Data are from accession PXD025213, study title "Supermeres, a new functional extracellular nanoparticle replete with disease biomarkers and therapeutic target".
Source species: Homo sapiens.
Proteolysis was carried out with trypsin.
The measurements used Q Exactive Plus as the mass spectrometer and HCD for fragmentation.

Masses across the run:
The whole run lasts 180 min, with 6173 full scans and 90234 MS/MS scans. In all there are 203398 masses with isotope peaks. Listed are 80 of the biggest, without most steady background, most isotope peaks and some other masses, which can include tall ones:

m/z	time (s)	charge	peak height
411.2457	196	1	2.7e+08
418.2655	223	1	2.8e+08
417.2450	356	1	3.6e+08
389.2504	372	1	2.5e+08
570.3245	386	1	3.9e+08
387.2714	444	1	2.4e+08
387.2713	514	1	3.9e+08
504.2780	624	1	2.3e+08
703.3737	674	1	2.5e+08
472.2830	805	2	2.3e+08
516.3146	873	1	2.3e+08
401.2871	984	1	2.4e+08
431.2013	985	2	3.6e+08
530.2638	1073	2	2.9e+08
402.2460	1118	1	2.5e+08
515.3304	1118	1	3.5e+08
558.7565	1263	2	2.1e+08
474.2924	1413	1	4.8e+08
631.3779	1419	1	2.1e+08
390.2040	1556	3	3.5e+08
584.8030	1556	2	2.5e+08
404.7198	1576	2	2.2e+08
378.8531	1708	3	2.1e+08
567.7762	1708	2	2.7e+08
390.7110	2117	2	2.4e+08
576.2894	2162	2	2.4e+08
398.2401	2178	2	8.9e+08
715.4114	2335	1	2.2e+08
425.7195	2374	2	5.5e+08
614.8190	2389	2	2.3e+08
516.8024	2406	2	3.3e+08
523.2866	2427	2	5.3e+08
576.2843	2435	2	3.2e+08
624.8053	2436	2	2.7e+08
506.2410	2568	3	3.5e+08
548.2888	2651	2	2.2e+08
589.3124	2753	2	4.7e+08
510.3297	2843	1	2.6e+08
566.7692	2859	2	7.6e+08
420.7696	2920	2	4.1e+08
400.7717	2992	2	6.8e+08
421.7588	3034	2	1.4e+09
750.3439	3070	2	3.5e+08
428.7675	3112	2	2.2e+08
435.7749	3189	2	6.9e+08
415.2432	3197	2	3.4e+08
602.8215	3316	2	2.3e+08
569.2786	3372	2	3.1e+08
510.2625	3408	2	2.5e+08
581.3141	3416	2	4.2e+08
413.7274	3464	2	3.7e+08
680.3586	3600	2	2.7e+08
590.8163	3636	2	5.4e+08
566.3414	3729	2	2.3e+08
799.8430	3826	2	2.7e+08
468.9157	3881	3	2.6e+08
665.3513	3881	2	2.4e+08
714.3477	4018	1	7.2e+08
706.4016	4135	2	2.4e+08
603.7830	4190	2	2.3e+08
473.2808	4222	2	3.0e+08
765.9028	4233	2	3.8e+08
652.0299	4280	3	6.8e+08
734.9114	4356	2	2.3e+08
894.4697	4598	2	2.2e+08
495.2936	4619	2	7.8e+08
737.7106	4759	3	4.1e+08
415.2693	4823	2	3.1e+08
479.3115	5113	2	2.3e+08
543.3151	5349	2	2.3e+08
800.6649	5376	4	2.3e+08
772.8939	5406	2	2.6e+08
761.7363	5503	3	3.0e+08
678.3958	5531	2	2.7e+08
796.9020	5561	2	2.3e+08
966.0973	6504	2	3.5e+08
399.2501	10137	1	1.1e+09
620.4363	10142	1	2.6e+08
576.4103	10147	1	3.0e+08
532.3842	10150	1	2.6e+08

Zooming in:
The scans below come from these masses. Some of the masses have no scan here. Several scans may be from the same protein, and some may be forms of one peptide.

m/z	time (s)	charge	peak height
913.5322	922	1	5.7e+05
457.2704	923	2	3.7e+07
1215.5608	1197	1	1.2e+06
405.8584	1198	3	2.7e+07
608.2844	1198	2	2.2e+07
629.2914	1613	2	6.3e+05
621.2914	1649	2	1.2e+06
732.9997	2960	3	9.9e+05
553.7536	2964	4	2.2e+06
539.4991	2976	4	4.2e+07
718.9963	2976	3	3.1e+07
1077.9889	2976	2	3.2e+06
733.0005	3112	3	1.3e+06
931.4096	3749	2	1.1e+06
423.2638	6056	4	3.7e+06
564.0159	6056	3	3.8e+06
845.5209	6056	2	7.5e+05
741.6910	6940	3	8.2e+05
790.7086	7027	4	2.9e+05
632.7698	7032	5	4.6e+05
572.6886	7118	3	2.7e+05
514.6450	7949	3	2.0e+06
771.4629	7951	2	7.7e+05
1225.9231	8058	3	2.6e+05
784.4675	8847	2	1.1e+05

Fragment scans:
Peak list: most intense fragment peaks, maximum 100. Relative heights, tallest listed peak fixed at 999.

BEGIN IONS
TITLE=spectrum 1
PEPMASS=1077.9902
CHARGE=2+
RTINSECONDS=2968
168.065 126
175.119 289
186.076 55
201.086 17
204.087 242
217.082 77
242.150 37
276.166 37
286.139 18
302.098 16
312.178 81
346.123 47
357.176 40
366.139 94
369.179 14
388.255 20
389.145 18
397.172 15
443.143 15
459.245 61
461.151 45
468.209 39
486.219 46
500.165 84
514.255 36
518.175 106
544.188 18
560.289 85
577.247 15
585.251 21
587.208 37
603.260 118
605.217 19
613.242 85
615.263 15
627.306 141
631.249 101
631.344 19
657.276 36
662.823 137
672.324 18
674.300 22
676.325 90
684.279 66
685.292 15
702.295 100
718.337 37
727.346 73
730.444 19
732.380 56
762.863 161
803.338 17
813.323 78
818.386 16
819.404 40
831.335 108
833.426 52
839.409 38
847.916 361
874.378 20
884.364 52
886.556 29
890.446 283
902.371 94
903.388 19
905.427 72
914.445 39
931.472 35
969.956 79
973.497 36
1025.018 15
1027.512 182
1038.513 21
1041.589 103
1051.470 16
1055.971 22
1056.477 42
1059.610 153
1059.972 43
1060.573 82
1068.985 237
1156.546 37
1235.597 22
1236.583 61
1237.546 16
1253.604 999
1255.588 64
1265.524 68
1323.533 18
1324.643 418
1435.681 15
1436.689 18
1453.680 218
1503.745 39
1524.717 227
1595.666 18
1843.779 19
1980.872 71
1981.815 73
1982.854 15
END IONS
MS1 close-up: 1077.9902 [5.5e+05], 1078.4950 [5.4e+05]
Assigned peaks:
- 175.119: y1 +R
- 312.178: y2 +H
- 459.245: y3 +F
- 560.289: y4 +T
- 732.380: y6 +TA
- 833.426: y7 +T
- 890.446: y8 +G
- 1027.512: y9 +H
- 1156.546: y10 +E
- 1253.604: y11 +P
- 627.306: y11^2+
- 1324.643: y12 +A
- 662.823: y12^2+
- 1453.680: y13 +E
- 727.346: y13^2+
- 1524.717: y14 +A
- 762.863: y14^2+
- 819.404: y15^2+ +L
- 847.916: y16^2+ +G
- 905.427: y17^2+ +D
- 969.956: y18^2+ +E
- 217.082: b2 +SE
- 346.123: b3 +E
- 461.151: b4 +D
- 518.175: b5 +G
- 631.249: b6 +L
- 702.295: b7 +A
- 831.335: b8 +E
- 902.371: b9 +A
- 1265.524: b12 +PEH
- 1595.666: b16
- 1843.779: b18 +TF
- 1980.872: b19 +H
- 1235.597: y11-18
- 1236.583: y11-17
- 1435.681: y13-18
- 718.337: y13-18^2+
- 839.409: y16-17^2+
- 443.143: b4-18
- 500.165: b5-18
- 613.242: b6-18
- 684.279: b7-18
- 813.323: b8-18
- 884.364: b9-18
- 603.260: a6
- 674.300: a7
- 803.338: a8
- 874.378: a9
- 1068.985: prec-18^2+
- 201.086: internal AE
- 242.150: internal GLA
- 286.139: internal DGL
- 302.098: internal EDG
- 357.176: internal DGLA
- 369.179: internal AEAP
- 1436.689: y13-18 M+1
Top candidate: SEEDGLAEAPEHGTTATFHR [0.99]

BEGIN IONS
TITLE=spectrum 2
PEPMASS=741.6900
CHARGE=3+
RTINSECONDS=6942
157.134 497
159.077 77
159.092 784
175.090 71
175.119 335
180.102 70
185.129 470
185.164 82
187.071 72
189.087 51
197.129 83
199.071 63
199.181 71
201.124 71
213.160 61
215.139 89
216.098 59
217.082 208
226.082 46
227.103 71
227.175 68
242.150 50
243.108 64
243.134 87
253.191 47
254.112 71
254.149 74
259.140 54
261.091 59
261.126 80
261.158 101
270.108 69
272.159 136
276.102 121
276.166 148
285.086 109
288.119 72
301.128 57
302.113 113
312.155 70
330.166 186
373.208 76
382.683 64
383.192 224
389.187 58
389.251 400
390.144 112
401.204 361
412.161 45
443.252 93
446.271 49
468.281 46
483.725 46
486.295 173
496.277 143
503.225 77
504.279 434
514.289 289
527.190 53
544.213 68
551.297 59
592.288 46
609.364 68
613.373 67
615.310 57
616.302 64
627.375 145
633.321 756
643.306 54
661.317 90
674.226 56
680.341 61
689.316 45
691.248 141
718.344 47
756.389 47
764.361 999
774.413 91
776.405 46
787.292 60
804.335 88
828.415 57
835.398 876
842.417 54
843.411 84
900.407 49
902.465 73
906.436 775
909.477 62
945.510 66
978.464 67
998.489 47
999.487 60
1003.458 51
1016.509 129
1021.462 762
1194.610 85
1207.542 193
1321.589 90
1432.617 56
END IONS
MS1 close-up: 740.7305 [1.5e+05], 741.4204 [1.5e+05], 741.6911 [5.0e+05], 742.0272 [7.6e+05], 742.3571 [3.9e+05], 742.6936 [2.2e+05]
Assigned peaks:
- 175.119: y1 +R
- 276.166: y2 +T
- 389.251: y3 +L
- 504.279: y4 +D
- 633.321: y5 +E
- 764.361: y6 +M
- 382.683: y6^2+
- 835.398: y7 +A
- 906.436: y8 +A
- 1021.462: y9 +D
- 1207.542: y10 +W
- 1321.589: y11 +N
- 185.129: b2 +LA
- 272.159: b3 +S
- 401.204: b4 +E
- 514.289: b5 +I
- 627.375: b6 +L
- 774.413: b7 +M(ox)
- 902.465: b8 +Q
- 1016.509: b9 +N
- 259.140: y2-17
- 615.310: y5-18
- 1003.458: y9-18
- 1432.617: y12-17
- 254.149: b3-18
- 383.192: b4-18
- 496.277: b5-18
- 609.364: b6-18
- 756.389: b7-18
- 998.489: b9-18
- 999.487: b9-17
- 157.134: a2
- 373.208: a4
- 486.295: a5
- 159.077: internal AS
- 187.071: internal DA
- 189.087: internal SE-28
- 197.129: internal LT-18
- 199.071: internal SE-18
- 199.181: internal IL-28
- 215.139: internal LT
- 217.082: internal SE
- 227.175: internal IL
- 243.108: internal QN
- 243.134: internal EI
- 261.091: internal ME
- 261.126: internal LM(ox)
- 270.108: internal ASE-18
- 276.102: internal M(ox)Q
- 288.119: internal ASE
- 301.128: internal NW
- 302.113: internal WD
- 312.155: internal SEI-18
- 330.166: internal SEI
- 389.187: internal LM(ox)Q
- 390.144: internal M(ox)QN
- 443.252: internal SEIL
- 503.225: internal LM(ox)QN
- 544.213: internal QNWD
- 159.092: immonium W
Top candidate: LASEILM(ox)QNWDAAMEDLTR [0.99]

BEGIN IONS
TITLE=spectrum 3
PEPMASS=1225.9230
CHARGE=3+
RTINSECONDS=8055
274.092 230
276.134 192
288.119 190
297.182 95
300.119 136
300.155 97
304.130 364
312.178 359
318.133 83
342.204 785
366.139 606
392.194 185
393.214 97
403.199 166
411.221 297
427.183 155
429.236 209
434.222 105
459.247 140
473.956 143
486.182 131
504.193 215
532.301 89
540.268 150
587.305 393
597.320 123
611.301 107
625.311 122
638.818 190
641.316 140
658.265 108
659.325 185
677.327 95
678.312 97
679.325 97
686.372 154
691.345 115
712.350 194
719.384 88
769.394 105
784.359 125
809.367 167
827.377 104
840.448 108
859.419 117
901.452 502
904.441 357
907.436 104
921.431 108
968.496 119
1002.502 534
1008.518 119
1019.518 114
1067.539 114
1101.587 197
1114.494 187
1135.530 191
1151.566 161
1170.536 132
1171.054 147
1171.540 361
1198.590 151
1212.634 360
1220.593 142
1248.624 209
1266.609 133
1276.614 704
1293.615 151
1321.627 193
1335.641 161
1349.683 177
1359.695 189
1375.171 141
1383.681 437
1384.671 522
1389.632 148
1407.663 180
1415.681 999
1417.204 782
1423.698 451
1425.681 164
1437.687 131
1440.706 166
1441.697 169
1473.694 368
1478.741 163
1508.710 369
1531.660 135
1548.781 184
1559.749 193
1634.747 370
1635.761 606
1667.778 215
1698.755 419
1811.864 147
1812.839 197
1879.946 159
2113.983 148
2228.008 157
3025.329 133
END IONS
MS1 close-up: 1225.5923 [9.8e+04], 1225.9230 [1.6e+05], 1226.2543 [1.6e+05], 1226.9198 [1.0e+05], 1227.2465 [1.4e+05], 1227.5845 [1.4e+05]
Assigned peaks:
- 312.178: y2 +HR
- 459.247: y3 +F
- 587.305: y4 +Q
- 686.372: y5 +V
- 904.441: y7 +AM(ox)
- 1276.614: y10 +PFQ
- 638.818: y10^2+
- 1423.698: y11 +F
- 712.350: y11^2+
- 1698.755: y13 +C(cam)D
- 1170.536: y19^2+
- 1293.615: y21^2+ +FV
- 1415.681: y23^2+ +PF
- 1508.710: y25^2+ +AD
- 342.204: b3 +DLL
- 429.236: b4 +S
- 659.325: b6 +ET
- 1335.641: b12
- 840.448: y7-64
- 1212.634: y10-64
- 1359.695: y11-64
- 1634.747: y13-64
- 1383.681: y23-64^2+
- 411.221: b4-18
- 540.268: b5-18
- 641.316: b6-18
- 827.377: b8-18
- 288.119: internal TAD
- 392.194: internal PFF
- 1635.761: y13-64 M+1
Top candidate: DLLSETADPFFVLNSDVIC(cam)DFPFQAM(ox)VQFHR at M+1 [0.55]; DLLSETADPFFVLN(deam)SDVIC(cam)DFPFQAM(ox)VQFHR [0.30]; anything else [0.15]

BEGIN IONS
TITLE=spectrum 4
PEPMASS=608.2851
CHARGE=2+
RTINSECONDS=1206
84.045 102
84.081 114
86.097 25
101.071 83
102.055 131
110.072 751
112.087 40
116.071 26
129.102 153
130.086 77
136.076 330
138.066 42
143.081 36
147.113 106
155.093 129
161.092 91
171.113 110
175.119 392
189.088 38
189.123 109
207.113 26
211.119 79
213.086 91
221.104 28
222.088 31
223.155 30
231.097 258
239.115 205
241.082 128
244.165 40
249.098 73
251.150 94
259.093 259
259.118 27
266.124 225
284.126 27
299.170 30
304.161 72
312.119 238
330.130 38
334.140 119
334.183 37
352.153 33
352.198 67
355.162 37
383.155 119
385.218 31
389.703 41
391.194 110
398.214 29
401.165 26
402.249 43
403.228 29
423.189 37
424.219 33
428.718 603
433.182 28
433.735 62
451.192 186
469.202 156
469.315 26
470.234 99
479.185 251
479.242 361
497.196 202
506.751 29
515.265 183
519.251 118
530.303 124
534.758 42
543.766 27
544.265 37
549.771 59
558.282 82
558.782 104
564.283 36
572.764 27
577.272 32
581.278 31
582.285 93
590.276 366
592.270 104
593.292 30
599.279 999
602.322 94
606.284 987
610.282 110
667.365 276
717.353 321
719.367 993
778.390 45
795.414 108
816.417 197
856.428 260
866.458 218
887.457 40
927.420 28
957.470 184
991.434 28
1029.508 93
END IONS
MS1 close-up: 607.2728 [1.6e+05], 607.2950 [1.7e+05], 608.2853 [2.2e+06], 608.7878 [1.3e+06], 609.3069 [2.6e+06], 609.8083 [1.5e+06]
Assigned peaks:
- 175.119: y1 +R
- 304.161: y2 +E
- 391.194: y3 +S
- 519.251: y4 +Q
- 606.284: y5 +S
- 719.367: y6 +L
- 856.428: y7 +H
- 428.718: y7^2+
- 957.470: y8 +T
- 479.242: y8^2+
- 543.766: y9^2+ +E
- 259.093: b2 +EE
- 497.196: b4 +TH
- 610.282: b5 +L
- 470.234: y8-18^2+
- 534.758: y9-18^2+
- 241.082: b2-18
- 479.185: b4-18
- 592.270: b5-18
- 102.055: a1
- 231.097: a2
- 469.202: a4
- 582.285: a5
- 599.279: prec-18^2+
- 211.119: internal TH-28
- 221.104: internal TH-18
- 223.155: internal HL-28
- 239.115: internal TH
- 251.150: internal HL
- 352.198: internal THL
- 84.045: immonium E-18
- 86.097: immonium L/I
- 101.071: immonium Q
- 110.072: immonium H
- 112.087: immonium R-17
Top candidate: EETHLSQSER [0.99]

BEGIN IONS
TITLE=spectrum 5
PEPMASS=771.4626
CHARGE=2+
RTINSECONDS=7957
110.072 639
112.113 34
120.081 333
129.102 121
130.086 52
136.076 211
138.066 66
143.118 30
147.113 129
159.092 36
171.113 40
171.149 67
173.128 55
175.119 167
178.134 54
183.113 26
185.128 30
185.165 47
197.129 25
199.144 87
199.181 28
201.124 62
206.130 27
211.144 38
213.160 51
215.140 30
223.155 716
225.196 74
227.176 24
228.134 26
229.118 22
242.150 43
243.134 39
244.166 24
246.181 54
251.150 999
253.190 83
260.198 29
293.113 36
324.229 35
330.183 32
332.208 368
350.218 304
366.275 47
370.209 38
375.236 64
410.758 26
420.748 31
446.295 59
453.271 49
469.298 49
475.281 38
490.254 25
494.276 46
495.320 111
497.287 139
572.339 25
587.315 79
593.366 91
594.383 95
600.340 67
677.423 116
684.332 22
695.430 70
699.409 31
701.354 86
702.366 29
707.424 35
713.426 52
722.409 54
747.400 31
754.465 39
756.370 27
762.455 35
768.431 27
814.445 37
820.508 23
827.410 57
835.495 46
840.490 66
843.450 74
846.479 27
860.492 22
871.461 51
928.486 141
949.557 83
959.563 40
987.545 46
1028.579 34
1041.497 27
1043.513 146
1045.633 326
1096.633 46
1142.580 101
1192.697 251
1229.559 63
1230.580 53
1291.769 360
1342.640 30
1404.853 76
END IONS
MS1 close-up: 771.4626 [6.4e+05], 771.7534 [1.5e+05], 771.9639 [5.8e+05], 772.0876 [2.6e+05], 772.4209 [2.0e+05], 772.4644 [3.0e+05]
Assigned peaks:
- 147.113: y1 +K
- 246.181: y2 +V
- 446.295: y4 +LS
- 593.366: y5 +F
- 722.409: y6 +E
- 835.495: y7 +L
- 1045.633: y9 +PL
- 1192.697: y10 +F
- 1291.769: y11 +V
- 1404.853: y12 +L
- 251.150: b2 +HL
- 350.218: b3 +V
- 497.287: b4 +F
- 707.424: b6 +PL
- 820.508: b7 +L
- 410.758: b7^2+
- 949.557: b8 +E
- 475.281: b8^2+
- 129.102: y1-18
- 130.086: y1-17
- 332.208: b3-18
- 223.155: a2
- 762.455: prec-18^2+
- 173.128: internal LS-28
- 183.113: internal LS-18
- 185.165: internal LV-28
- 199.181: internal LL-28
- 201.124: internal LS
- 211.144: internal PL
- 213.160: internal LV
- 215.140: internal LE-28
- 227.176: internal LL
- 243.134: internal LE
- 324.229: internal PLL
- 453.271: internal PLLE
- 600.340: internal PLLEF
- 713.426: internal PLLEFL
- 110.072: immonium H
- 120.081: immonium F
Top candidate: HLVFPLLEFLSVK [0.99]

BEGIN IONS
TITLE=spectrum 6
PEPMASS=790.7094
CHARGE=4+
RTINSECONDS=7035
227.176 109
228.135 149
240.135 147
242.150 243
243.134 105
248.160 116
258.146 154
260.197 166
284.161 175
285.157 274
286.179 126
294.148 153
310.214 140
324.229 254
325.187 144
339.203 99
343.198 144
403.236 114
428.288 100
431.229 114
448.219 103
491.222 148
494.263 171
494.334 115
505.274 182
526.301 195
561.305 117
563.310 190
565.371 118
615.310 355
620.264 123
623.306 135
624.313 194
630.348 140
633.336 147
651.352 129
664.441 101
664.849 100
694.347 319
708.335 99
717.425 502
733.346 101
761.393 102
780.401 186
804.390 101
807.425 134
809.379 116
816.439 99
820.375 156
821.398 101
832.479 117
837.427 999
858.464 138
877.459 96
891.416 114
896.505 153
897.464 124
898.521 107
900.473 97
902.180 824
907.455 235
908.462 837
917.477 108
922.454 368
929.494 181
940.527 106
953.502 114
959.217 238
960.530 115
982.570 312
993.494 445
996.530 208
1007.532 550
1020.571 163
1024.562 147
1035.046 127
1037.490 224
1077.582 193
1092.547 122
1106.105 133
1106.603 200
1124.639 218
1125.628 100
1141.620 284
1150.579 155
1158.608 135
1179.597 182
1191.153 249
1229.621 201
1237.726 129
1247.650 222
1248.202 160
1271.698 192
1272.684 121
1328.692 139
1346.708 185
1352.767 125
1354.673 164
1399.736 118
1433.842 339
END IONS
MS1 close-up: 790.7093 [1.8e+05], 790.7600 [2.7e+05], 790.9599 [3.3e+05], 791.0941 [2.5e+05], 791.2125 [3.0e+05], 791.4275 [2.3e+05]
Assigned peaks:
- 260.197: y2 +LK
- 526.301: y4 +HE
- 996.530: y8
- 1124.639: y9 +K
- 1237.726: y10 +L
- 1433.842: y12 +PV
- 717.425: y12^2+
- 960.530: y16^2+
- 1024.562: y17^2+ +K
- 1106.105: y18^2+ +Y
- 1141.620: y19^2+ +A
- 1191.153: y20^2+ +V
- 1352.767: y23^2+ +PLL
- 902.180: y23^3+
- 982.570: y26^3+ +AGL
- 286.179: b3 +TLA
- 343.198: b4 +G
- 325.187: b4-18
- 242.150: internal LAG
- 310.214: internal IPV
- 324.229: internal LPL
- 339.203: internal AGLP
- 494.334: internal PLLVA
- 1106.603: y18^2+ M+1
Top candidate: TLAGLPLLVAYKEDEIPVLKDELIHELK [0.99]
Likely interfering peptide: LKGYTSWAIGLSVADLAESIM(ox)K, 3+, precursor 790.43. Ions: y2 294.148, y4 494.263, y5 623.306, y6 694.347, y8 922.454, y9 993.494, b10 1077.582, y11 1179.597

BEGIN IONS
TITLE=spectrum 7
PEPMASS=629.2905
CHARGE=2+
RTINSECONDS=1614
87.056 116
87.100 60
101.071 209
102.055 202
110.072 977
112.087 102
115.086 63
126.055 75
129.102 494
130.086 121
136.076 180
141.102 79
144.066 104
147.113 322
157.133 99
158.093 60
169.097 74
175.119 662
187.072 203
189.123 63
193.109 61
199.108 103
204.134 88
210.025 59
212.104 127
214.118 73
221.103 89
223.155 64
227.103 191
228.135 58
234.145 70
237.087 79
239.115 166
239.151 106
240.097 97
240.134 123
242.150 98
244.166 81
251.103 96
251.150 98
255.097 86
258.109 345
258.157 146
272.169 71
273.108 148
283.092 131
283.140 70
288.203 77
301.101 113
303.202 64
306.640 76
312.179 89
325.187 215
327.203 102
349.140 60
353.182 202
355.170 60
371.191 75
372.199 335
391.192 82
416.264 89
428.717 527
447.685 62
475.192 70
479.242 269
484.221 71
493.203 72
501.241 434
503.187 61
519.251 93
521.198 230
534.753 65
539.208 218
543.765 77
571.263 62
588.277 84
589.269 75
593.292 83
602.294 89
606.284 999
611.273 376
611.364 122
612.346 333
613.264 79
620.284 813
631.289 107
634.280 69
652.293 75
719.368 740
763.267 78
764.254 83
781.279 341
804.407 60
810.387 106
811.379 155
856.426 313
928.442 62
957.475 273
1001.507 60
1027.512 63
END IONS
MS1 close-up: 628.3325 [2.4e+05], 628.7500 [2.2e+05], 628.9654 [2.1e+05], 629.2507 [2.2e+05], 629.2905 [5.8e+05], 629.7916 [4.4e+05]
Relative to scan 4, this peptide measures about 42.01 Da heavier. The peaks in common include that scan's y4, y5, y6, y7, y7^2+, y8, y8^2+ and y9^2+. Moved by the same mass: scan 4's b2 to 301.101, b4 to 539.208, b5 to 652.293.
Assigned peaks:
- 175.119: y1 +R
- 391.192: y3 +SE
- 519.251: y4 +Q
- 606.284: y5 +S
- 719.368: y6 +L
- 856.426: y7 +H
- 428.717: y7^2+
- 957.475: y8 +T
- 479.242: y8^2+
- 543.765: y9^2+ +E
- 301.101: b2 +(ac)-EE
- 539.208: b4 +TH
- 652.293: b5 +L
- 158.093: y1-17
- 501.241: y4-18
- 588.277: y5-18
- 534.753: y9-18^2+
- 283.092: b2-18
- 521.198: b4-18
- 634.280: b5-18
- 144.066: a1
- 273.108: a2
- 620.284: prec-18^2+
- 221.103: internal TH-18
- 223.155: internal HL-28
- 239.115: internal TH
- 251.150: internal HL
- 101.071: immonium Q
- 102.055: immonium E
- 110.072: immonium H
- 112.087: immonium R-17
Top candidate: (ac)-EETHLSQSER [0.80]; anything else [0.20]

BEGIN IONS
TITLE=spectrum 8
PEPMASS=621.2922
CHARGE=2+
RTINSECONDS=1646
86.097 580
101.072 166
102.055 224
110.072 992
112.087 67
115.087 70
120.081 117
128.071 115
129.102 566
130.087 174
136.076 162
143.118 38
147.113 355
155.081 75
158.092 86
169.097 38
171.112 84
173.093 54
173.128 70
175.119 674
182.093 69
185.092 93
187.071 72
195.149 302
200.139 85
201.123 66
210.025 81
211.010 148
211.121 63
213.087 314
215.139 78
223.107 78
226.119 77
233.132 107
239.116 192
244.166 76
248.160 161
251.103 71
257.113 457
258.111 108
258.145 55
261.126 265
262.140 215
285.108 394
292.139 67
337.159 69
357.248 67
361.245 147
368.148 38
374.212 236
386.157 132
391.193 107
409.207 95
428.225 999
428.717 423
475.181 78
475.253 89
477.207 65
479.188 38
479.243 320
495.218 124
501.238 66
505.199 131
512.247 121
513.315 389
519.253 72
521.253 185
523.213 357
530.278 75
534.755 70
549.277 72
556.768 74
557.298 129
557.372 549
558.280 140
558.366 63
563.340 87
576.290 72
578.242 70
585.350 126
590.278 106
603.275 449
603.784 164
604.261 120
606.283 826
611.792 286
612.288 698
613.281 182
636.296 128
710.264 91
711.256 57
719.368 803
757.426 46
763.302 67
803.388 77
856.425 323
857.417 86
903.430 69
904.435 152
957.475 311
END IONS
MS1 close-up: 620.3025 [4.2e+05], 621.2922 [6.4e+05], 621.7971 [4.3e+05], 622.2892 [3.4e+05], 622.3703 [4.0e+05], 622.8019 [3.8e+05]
Compared with scan 4, this peptide measures about 26.01 Da heavier. Shared peaks include scan 4's y3, y4, y5, y6, y7, y7^2+, y8 and y8^2+. Moved by the same mass: that scan's b2 to 285.108, b4 to 523.213, b5 to 636.296.
Assigned peaks:
- 175.119: y1 +R
- 391.193: y3 +SE
- 519.253: y4 +Q
- 606.283: y5 +S
- 719.368: y6 +L
- 856.425: y7 +H
- 428.717: y7^2+
- 957.475: y8 +T
- 479.243: y8^2+
- 285.108: b2 +(+26)-EE
- 386.157: b3 +T
- 523.213: b4 +H
- 636.296: b5 +L
- 158.092: y1-17
- 501.238: y4-18
- 534.755: y9-18^2+
- 368.148: b3-18
- 505.199: b4-18
- 128.071: a1
- 257.113: a2
- 495.218: a4
- 612.288: prec-18^2+
- 173.128: internal LS-28
- 201.123: internal LS
- 211.121: internal TH-28
- 239.116: internal TH
- 86.097: immonium L/I
- 101.072: immonium Q
- 102.055: immonium E
- 110.072: immonium H
- 112.087: immonium R-17
Top candidate: (+26)-EETHLSQSER [0.80]; anything else [0.20]

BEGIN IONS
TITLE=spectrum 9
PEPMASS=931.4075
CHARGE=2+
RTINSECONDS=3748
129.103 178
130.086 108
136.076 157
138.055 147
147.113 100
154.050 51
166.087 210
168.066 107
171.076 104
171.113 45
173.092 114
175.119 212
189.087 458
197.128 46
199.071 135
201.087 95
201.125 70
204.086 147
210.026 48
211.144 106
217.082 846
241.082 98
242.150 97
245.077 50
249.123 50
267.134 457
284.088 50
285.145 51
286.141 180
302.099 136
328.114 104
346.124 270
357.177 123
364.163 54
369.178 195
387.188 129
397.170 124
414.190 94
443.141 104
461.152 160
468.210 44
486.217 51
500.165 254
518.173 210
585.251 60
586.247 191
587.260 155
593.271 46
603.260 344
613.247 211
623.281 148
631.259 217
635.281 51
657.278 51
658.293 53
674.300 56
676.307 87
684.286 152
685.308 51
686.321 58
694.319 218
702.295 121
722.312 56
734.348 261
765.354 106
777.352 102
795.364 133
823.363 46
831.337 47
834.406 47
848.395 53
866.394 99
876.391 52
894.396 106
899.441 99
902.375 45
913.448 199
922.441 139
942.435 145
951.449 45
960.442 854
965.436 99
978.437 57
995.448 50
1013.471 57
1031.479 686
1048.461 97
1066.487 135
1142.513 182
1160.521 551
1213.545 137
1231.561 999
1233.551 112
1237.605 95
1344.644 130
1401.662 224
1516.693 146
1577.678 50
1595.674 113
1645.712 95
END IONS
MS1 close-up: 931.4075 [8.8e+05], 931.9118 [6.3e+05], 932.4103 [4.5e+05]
Against scan 1, this peptide measures about 293.17 Da lighter. The peaks in common include that scan's b3, b4, b5, b6, b7, b8, b9 and b16. Shifted by that mass: scan 1's y9 to 734.348 (y7 here), y11 to 960.442 (y9 here), y12 to 1031.479 (y10 here), y13 to 1160.521 (y11 here), y14 to 1231.561 (y12 here).
Assigned peaks:
- 166.087: y1 +F
- 267.134: y2 +T
- 734.348: y7
- 960.442: y9 +PE
- 1031.479: y10 +A
- 1160.521: y11 +E
- 1231.561: y12 +A
- 1344.644: y13 +L
- 1401.662: y14 +G
- 1516.693: y15 +D
- 823.363: y16^2+ +E
- 217.082: b2 +SE
- 346.124: b3 +E
- 461.152: b4 +D
- 518.173: b5 +G
- 631.259: b6 +L
- 702.295: b7 +A
- 831.337: b8 +E
- 902.375: b9 +A
- 1595.674: b16
- 249.123: y2-18
- 942.435: y9-18
- 1013.471: y10-18
- 1142.513: y11-18
- 1213.545: y12-18
- 199.071: b2-18
- 328.114: b3-18
- 443.141: b4-18
- 500.165: b5-18
- 613.247: b6-18
- 684.286: b7-18
- 1577.678: b16-18
- 189.087: a2
- 603.260: a6
- 674.300: a7
- 171.113: internal GL
- 173.092: internal TA
- 201.087: internal AE
- 242.150: internal GLA
- 245.077: internal ED
- 284.088: internal EDG-18
- 286.141: internal DGL
- 302.099: internal EDG
- 357.177: internal DGLA
- 364.163: internal PEH
- 369.178: internal AEAP
- 623.281: internal PEHGTT
Top candidate: SEEDGLAEAPEHGTTATF [0.99]

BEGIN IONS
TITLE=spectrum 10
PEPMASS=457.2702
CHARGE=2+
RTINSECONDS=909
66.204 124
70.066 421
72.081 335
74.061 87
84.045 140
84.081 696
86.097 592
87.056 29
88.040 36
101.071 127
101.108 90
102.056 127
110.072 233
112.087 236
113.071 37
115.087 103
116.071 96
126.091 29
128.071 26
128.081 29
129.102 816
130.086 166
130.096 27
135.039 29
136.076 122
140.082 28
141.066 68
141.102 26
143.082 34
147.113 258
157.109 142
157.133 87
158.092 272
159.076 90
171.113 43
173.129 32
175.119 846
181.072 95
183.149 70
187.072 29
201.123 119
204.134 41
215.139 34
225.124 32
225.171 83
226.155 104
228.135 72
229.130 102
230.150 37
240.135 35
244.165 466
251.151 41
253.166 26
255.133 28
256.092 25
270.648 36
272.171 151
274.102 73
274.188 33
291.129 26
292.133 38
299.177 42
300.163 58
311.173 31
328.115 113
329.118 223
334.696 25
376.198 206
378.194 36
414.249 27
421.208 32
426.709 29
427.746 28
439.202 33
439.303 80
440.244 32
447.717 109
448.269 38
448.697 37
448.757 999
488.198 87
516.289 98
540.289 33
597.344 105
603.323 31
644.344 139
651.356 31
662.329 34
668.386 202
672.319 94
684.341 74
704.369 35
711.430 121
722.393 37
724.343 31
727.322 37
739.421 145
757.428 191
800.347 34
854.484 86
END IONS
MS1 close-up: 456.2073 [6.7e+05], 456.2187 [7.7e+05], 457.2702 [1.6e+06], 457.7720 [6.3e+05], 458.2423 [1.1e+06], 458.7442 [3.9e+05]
Assigned peaks:
- 175.119: y1 +R
- 516.289: y5
- 644.344: y6 +Q
- 757.428: y7 +L
- 597.344: b5
- 299.177: b5^2+
- 668.386: b6 +A
- 334.696: b6^2+
- 739.421: b7 +A
- 157.109: y1-18
- 158.092: y1-17
- 229.130: y2-17
- 300.163: y3-17
- 253.166: b2-17
- 651.356: b6-17
- 722.393: b7-17
- 711.430: a7
- 448.269: prec-18^2+
- 448.757: prec-17^2+
- 84.045: immonium Q-17
- 86.097: immonium L/I
- 101.071: immonium Q
- 112.087: immonium R-17
Top candidate: RLQAQAAR [0.99]

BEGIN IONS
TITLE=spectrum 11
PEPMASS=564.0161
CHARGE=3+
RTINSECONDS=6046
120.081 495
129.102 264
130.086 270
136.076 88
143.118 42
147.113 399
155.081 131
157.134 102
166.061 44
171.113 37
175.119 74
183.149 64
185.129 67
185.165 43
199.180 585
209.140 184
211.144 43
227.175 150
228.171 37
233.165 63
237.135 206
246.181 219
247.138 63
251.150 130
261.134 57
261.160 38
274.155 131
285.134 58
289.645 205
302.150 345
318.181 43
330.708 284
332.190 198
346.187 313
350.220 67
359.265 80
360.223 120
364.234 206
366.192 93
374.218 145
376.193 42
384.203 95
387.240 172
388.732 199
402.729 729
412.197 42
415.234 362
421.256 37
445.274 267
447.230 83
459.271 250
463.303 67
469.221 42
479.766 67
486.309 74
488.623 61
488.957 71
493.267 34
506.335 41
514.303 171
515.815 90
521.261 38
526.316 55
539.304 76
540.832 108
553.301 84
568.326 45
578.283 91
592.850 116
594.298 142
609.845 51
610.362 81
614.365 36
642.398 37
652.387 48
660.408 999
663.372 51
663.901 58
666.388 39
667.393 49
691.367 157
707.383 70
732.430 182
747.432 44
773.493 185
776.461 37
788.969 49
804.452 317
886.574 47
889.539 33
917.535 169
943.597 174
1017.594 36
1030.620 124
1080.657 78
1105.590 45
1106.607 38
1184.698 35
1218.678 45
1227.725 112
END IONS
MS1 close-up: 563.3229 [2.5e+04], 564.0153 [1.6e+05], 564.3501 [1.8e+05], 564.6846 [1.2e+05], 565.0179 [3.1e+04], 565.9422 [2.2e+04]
Assigned peaks:
- 147.113: y1 +K
- 246.181: y2 +V
- 359.265: y3 +L
- 506.335: y4 +F
- 660.408: y6 +PG
- 330.708: y6^2+
- 773.493: y7 +L
- 886.574: y8 +L
- 943.597: y9 +G
- 1080.657: y10 +H
- 540.832: y10^2+
- 1227.725: y11 +F
- 614.365: y11^2+
- 663.901: y12^2+ +V
- 732.430: y13^2+ +H
- 488.623: y13^3+
- 788.969: y14^2+ +L
- 526.316: y14^3+
- 227.175: b2 +IL
- 364.234: b3 +H
- 463.303: b4 +V
- 747.432: b6 +FH
- 374.218: b6^2+
- 804.452: b7 +G
- 402.729: b7^2+
- 917.535: b8 +L
- 459.271: b8^2+
- 1030.620: b9 +L
- 515.815: b9^2+
- 1184.698: b11 +PG
- 592.850: b11^2+
- 666.388: b12^2+ +F
- 129.102: y1-18
- 130.086: y1-17
- 228.171: y2-18
- 199.180: a2
- 776.461: a7
- 889.539: a8
- 143.118: internal GL-28
- 155.081: internal PG
- 171.113: internal GL
- 183.149: internal LP-28
- 209.140: internal HV-28
- 211.144: internal LP
- 233.165: internal FL-28
- 237.135: internal HV
- 251.150: internal LH
- 261.160: internal FL
- 285.134: internal FH
- 302.150: internal PGF
- 318.181: internal GFL
- 350.220: internal LHV
- 384.203: internal HVF
- 415.234: internal LPGF
- 421.256: internal HGLL
- 514.303: internal PGFLV
- 521.261: internal HVFH
- 120.081: immonium F
- 488.957: y13^3+ M+1
Top candidate: ILHVFHGLLPGFLVK [0.99]
Likely interfering peptide: ALESSIAPIVIFASNR, 3+, precursor 563.32. Ions: y1 175.119, b2 185.129, y3 376.193, y4 447.230, y5 594.298, y6 707.383

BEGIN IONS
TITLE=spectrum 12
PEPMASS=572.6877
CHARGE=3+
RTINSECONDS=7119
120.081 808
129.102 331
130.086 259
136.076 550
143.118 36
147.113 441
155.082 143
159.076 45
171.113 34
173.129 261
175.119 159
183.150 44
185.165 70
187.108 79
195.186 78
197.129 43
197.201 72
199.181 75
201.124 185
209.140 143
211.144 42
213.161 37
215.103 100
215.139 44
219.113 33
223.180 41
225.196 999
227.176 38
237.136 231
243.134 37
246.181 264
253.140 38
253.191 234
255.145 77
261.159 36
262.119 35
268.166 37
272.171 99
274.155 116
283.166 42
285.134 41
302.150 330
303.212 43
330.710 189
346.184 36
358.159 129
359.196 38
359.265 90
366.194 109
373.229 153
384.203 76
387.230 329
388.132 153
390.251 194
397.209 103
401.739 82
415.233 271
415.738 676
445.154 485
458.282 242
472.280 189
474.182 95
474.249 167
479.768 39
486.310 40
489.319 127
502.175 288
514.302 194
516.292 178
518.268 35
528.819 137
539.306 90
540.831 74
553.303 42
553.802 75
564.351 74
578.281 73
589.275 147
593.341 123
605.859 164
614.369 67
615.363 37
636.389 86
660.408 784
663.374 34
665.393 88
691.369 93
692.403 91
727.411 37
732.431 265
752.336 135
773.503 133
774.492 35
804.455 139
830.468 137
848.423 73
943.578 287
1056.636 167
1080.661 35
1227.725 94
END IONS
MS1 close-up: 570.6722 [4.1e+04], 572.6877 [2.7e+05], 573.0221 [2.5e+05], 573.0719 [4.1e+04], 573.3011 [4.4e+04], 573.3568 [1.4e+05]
Against scan 11, the neutral mass is about 26.01 Da heavier. Shared peaks include scan 11's y3, y6, y6^2+, y10, y10^2+, y11, y11^2+ and y13^2+. Moved by the same mass, divided by the ion's charge: that scan's b2 to 253.191, b3 to 390.251, b4 to 489.319, b6^2+ to 387.230, b7 to 830.468.
Assigned peaks:
- 147.113: y1 +K
- 246.181: y2 +V
- 359.265: y3 +L
- 660.408: y6 +PGF
- 330.710: y6^2+
- 1080.661: y10
- 540.831: y10^2+
- 1227.725: y11 +F
- 614.369: y11^2+
- 732.431: y13^2+ +HV
- 253.191: b2 +(+26)-IL
- 390.251: b3 +H
- 489.319: b4 +V
- 636.389: b5 +F
- 387.230: b6^2+ +H
- 830.468: b7 +G
- 415.738: b7^2+
- 472.280: b8^2+ +L
- 1056.636: b9 +L
- 528.819: b9^2+
- 605.859: b11^2+ +PG
- 129.102: y1-18
- 130.086: y1-17
- 225.196: a2
- 143.118: internal GL-28
- 155.082: internal PG
- 171.113: internal GL
- 183.150: internal LP-28
- 185.165: internal LV-28
- 199.181: internal LL-28
- 209.140: internal HV-28
- 211.144: internal LP
- 213.161: internal LV
- 227.176: internal LL
- 237.136: internal HV
- 261.159: internal FL
- 268.166: internal LPG
- 285.134: internal FH
- 302.150: internal PGF
- 384.203: internal HVF
- 415.233: internal LPGF
- 514.302: internal PGFLV
- 120.081: immonium F
Top candidate: (+26)-ILHVFHGLLPGFLVK [0.85]; anything else [0.15]

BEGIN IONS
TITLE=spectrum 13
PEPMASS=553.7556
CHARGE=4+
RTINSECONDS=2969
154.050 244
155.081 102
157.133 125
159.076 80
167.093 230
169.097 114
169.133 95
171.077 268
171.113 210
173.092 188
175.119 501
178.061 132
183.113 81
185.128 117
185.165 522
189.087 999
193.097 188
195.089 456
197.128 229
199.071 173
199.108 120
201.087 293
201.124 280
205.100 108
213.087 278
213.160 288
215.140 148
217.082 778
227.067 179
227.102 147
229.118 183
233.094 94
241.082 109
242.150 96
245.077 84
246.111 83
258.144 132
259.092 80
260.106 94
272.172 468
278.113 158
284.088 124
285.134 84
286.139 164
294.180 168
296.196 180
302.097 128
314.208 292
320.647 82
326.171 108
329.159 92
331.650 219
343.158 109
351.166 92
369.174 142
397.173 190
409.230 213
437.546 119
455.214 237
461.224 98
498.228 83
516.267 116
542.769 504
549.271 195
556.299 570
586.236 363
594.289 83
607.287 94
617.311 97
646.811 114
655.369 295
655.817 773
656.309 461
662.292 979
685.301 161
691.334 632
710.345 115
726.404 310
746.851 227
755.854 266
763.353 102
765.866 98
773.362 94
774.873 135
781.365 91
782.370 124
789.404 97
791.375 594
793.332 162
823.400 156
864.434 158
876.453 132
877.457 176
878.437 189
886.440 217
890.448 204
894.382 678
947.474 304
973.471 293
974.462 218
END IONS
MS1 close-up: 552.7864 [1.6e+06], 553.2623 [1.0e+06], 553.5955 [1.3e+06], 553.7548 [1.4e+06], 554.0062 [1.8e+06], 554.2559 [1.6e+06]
Relative to scan 1, this peptide measures about 57.03 Da heavier. Recurring here: scan 1's b2 and y1. Moved by the same mass: that scan's y3 to 516.267, y4 to 617.311, y6 to 789.404, y7 to 890.448, y8 to 947.474.
Assigned peaks:
- 175.119: y1 +R
- 516.267: y3 +FH(cam)
- 617.311: y4 +T
- 789.404: y6 +TA
- 890.448: y7 +T
- 947.474: y8 +G
- 542.769: y9^2+ +H
- 607.287: y10^2+ +E
- 655.817: y11^2+ +P
- 437.546: y11^3+
- 691.334: y12^2+ +A
- 461.224: y12^3+
- 755.854: y13^2+ +E
- 791.375: y14^2+ +A
- 217.082: b2 +SE
- 646.811: y11-18^2+
- 746.851: y13-18^2+
- 782.370: y14-18^2+
- 199.071: b2-18
- 189.087: a2
- 242.150: internal GLA
- 284.088: internal EDG-18
- 286.139: internal DGL
- 302.097: internal EDG
Top candidate: SEEDGLAEAPEHGTTATFH(cam)R [0.75]; anything else [0.25]

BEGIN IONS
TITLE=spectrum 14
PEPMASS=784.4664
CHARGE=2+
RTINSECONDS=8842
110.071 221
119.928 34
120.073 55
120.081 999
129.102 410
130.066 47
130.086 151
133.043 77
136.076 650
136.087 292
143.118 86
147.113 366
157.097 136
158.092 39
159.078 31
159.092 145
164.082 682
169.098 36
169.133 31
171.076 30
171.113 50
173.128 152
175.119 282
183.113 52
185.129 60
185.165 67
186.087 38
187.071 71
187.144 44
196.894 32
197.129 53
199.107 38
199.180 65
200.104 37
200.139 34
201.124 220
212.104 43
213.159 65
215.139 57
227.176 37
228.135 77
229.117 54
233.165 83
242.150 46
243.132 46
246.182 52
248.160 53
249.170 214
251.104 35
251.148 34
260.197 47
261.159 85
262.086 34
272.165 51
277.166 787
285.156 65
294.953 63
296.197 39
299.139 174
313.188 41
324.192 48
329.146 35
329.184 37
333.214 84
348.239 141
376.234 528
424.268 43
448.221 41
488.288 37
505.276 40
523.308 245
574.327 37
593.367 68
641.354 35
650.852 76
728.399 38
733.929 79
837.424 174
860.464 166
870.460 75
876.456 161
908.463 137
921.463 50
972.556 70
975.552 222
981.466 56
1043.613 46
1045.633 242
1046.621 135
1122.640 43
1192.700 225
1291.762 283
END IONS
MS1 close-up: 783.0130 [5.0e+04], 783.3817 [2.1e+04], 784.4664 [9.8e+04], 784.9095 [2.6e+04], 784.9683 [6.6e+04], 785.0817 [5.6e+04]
Relative to scan 5, this peptide measures about 26.01 Da heavier. The peaks in common include that scan's y1, y2, y5, y9, y10 and y11. Shifted by that mass, divided by the ion's charge: that scan's b2 to 277.166, b3 to 376.234, b8^2+ to 488.288.
Assigned peaks:
- 147.113: y1 +K
- 246.182: y2 +V
- 333.214: y3 +S
- 593.367: y5 +FL
- 1045.633: y9
- 1192.700: y10 +F
- 1291.762: y11 +V
- 164.082: b1 +(+26)-H
- 277.166: b2 +L
- 376.234: b3 +V
- 523.308: b4 +F
- 488.288: b8^2+
- 1122.640: b9 +F
- 129.102: y1-18
- 130.086: y1-17
- 136.087: a1
- 249.170: a2
- 348.239: a3
- 173.128: internal LS-28
- 183.113: internal LS-18
- 185.165: internal LV-28
- 199.180: internal LL-28
- 201.124: internal LS
- 213.159: internal LV
- 215.139: internal LE-28
- 227.176: internal LL
- 233.165: internal FL-28
- 243.132: internal LE
- 261.159: internal FL
- 110.071: immonium H
- 120.081: immonium F
Top candidate: (+26)-HLVFPLLEFLSVK [0.85]; anything else [0.15]

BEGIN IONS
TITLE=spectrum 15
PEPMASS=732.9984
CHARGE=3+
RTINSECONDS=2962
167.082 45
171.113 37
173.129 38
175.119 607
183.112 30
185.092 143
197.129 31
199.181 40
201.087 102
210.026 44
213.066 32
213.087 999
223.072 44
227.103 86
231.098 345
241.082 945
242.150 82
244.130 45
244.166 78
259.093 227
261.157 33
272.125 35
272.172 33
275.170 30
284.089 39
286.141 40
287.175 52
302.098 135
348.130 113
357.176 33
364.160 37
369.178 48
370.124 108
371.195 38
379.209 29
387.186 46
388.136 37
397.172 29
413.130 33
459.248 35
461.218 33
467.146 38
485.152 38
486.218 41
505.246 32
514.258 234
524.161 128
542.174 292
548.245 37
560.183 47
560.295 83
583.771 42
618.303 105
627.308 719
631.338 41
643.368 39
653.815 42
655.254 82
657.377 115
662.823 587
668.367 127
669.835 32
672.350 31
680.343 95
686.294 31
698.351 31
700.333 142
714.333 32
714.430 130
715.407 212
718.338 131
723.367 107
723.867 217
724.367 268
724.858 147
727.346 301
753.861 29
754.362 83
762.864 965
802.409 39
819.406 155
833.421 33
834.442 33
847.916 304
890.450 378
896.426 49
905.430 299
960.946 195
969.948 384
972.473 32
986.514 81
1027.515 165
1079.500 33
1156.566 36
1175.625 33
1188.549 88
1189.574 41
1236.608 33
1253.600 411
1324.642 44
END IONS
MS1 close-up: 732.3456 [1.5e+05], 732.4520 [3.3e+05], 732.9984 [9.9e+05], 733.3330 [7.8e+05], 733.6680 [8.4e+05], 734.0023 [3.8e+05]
Against scan 1, this peptide measures about 42.01 Da heavier. Recurring here: that scan's y12, y12^2+, y13^2+, y14^2+, y15^2+, y16^2+, y17^2+ and y18^2+. Moved by the same mass: scan 1's b2 to 259.093, b3 to 388.136, b5 to 560.183.
Assigned peaks:
- 175.119: y1 +R
- 459.248: y3 +FH
- 560.295: y4 +T
- 631.338: y5 +A
- 833.421: y7 +TT
- 890.450: y8 +G
- 1027.515: y9 +H
- 514.258: y9^2+
- 1253.600: y11 +PE
- 627.308: y11^2+
- 1324.642: y12 +A
- 662.823: y12^2+
- 727.346: y13^2+ +E
- 762.864: y14^2+ +A
- 819.406: y15^2+ +L
- 847.916: y16^2+ +G
- 905.430: y17^2+ +D
- 969.948: y18^2+ +E
- 259.093: b2 +(ac)-SE
- 388.136: b3 +E
- 560.183: b5 +DG
- 618.303: y11-18^2+
- 653.815: y12-18^2+
- 718.338: y13-18^2+
- 753.861: y14-18^2+
- 896.426: y17-18^2+
- 960.946: y18-18^2+
- 241.082: b2-18
- 370.124: b3-18
- 485.152: b4-18
- 542.174: b5-18
- 655.254: b6-18
- 231.098: a2
- 171.113: internal GL
- 201.087: internal AE
- 227.103: internal PE
- 242.150: internal GLA
- 272.125: internal AEA
- 284.089: internal EDG-18
- 286.141: internal DGL
- 302.098: internal EDG
- 357.176: internal DGLA
- 364.160: internal PEH
- 369.178: internal AEAP
- 371.195: internal GLAE
Top candidate: (ac)-SEEDGLAEAPEHGTTATFHR [0.75]; anything else [0.25]

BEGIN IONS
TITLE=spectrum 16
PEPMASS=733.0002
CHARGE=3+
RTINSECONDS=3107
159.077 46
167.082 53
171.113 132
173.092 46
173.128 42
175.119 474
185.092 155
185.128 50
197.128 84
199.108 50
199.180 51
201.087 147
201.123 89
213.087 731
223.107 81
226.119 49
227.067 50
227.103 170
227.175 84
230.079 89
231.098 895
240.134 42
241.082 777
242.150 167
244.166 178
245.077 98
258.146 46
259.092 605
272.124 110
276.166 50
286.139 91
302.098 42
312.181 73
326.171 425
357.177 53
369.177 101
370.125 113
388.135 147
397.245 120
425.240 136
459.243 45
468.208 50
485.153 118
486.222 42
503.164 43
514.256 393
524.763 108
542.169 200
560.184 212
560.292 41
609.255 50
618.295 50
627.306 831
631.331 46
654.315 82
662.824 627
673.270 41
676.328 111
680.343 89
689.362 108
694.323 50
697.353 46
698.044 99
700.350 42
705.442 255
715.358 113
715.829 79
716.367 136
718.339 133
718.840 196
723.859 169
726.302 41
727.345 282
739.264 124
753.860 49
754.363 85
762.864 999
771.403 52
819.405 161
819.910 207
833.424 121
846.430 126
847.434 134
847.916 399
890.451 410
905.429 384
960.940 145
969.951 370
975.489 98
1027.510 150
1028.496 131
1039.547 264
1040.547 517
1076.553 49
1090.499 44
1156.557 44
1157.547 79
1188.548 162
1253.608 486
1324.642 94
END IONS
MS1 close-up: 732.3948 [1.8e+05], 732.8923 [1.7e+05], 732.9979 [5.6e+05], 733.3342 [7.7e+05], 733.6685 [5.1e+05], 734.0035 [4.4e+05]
Against scan 1, this peptide measures about 42.01 Da heavier. Shared peaks include that scan's y12, y12^2+, y13^2+, y14^2+, y15^2+, y16^2+, y17^2+ and y18^2+. Shifted by that mass: that scan's b2 to 259.092, b3 to 388.135, b4 to 503.164, b5 to 560.184, b6 to 673.270.
Assigned peaks:
- 175.119: y1 +R
- 312.181: y2 +H
- 459.243: y3 +F
- 560.292: y4 +T
- 631.331: y5 +A
- 833.424: y7 +TT
- 890.451: y8 +G
- 1027.510: y9 +H
- 514.256: y9^2+
- 1156.557: y10 +E
- 1253.608: y11 +P
- 627.306: y11^2+
- 1324.642: y12 +A
- 662.824: y12^2+
- 727.345: y13^2+ +E
- 762.864: y14^2+ +A
- 819.405: y15^2+ +L
- 847.916: y16^2+ +G
- 905.429: y17^2+ +D
- 969.951: y18^2+ +E
- 259.092: b2 +(ac)-SE
- 388.135: b3 +E
- 503.164: b4 +D
- 560.184: b5 +G
- 673.270: b6 +L
- 715.358: y6-17
- 618.295: y11-18^2+
- 654.315: y12-17^2+
- 718.339: y13-18^2+
- 718.840: y13-17^2+
- 753.860: y14-18^2+
- 960.940: y18-18^2+
- 241.082: b2-18
- 370.125: b3-18
- 485.153: b4-18
- 542.169: b5-18
- 726.302: b7-18
- 231.098: a2
- 159.077: internal GT
- 171.113: internal GL
- 173.092: internal TA
- 185.128: internal LA
- 199.108: internal PE-28
- 201.087: internal AE
- 227.067: internal ED-18
- 227.103: internal PE
- 242.150: internal GLA
- 245.077: internal ED
- 272.124: internal AEA
- 286.139: internal DGL
- 302.098: internal EDG
- 357.177: internal DGLA
- 369.177: internal AEAP
- 754.363: y14-18^2+ M+1
- 819.910: y15^2+ M+1
Top candidate: (ac)-SEEDGLAEAPEHGTTATFHR [0.75]; anything else [0.25]

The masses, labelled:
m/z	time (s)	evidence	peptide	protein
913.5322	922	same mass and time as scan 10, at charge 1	RLQAQAAR	PCSK9
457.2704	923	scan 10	RLQAQAAR	PCSK9
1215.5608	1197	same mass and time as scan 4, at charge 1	EETHLSQSER	PCSK9
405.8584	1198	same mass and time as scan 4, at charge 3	EETHLSQSER	PCSK9
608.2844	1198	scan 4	EETHLSQSER	PCSK9
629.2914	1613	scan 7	(ac)-EETHLSQSER (uncertain)	PCSK9, if the peptide is right
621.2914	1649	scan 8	(+26)-EETHLSQSER (uncertain)	PCSK9, if the peptide is right
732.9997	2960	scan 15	(ac)-SEEDGLAEAPEHGTTATFHR (uncertain)	PCSK9, if the peptide is right
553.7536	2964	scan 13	SEEDGLAEAPEHGTTATFH(cam)R (uncertain)	PCSK9, if the peptide is right
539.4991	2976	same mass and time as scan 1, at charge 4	SEEDGLAEAPEHGTTATFHR	PCSK9
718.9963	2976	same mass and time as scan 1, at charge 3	SEEDGLAEAPEHGTTATFHR	PCSK9
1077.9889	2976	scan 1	SEEDGLAEAPEHGTTATFHR	PCSK9
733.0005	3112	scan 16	(ac)-SEEDGLAEAPEHGTTATFHR (uncertain)	PCSK9, if the peptide is right
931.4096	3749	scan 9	SEEDGLAEAPEHGTTATF	PCSK9
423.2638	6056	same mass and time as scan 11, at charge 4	ILHVFHGLLPGFLVK	PCSK9
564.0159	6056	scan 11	ILHVFHGLLPGFLVK	PCSK9
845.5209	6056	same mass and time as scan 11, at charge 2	ILHVFHGLLPGFLVK	PCSK9
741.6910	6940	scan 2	LASEILM(ox)QNWDAAMEDLTR	EIF3E
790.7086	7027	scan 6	TLAGLPLLVAYKEDEIPVLKDELIHELK	EIF5B
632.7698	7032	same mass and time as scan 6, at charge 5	TLAGLPLLVAYKEDEIPVLKDELIHELK	EIF5B
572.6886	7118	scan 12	(+26)-ILHVFHGLLPGFLVK	PCSK9
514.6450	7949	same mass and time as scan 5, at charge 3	HLVFPLLEFLSVK	EIF3E
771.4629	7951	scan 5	HLVFPLLEFLSVK	EIF3E
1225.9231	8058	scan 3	DLLSETADPFFVLNSDVIC(cam)DFPFQAM(ox)VQFHR at M+1 (uncertain)	GMPPB
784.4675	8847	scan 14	(+26)-HLVFPLLEFLSVK	EIF3E

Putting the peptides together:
- Scans 1, 4, 9, 10, 11 and 12: 5 peptides of Proprotein convertase subtilisin/kexin type 9 (PCSK9, Q8NBP7). These scans cover residues 47-66, 84-93, 97-104 and 111-125 of its 692 residues. Scans 7, 8, 13, 15 and 16 may belong here too.
- Scans 2, 5 and 14: 2 peptides of Eukaryotic translation initiation factor 3 subunit E (EIF3E, P60228). These scans cover residues 17-29 and 173-191 of its 445 residues.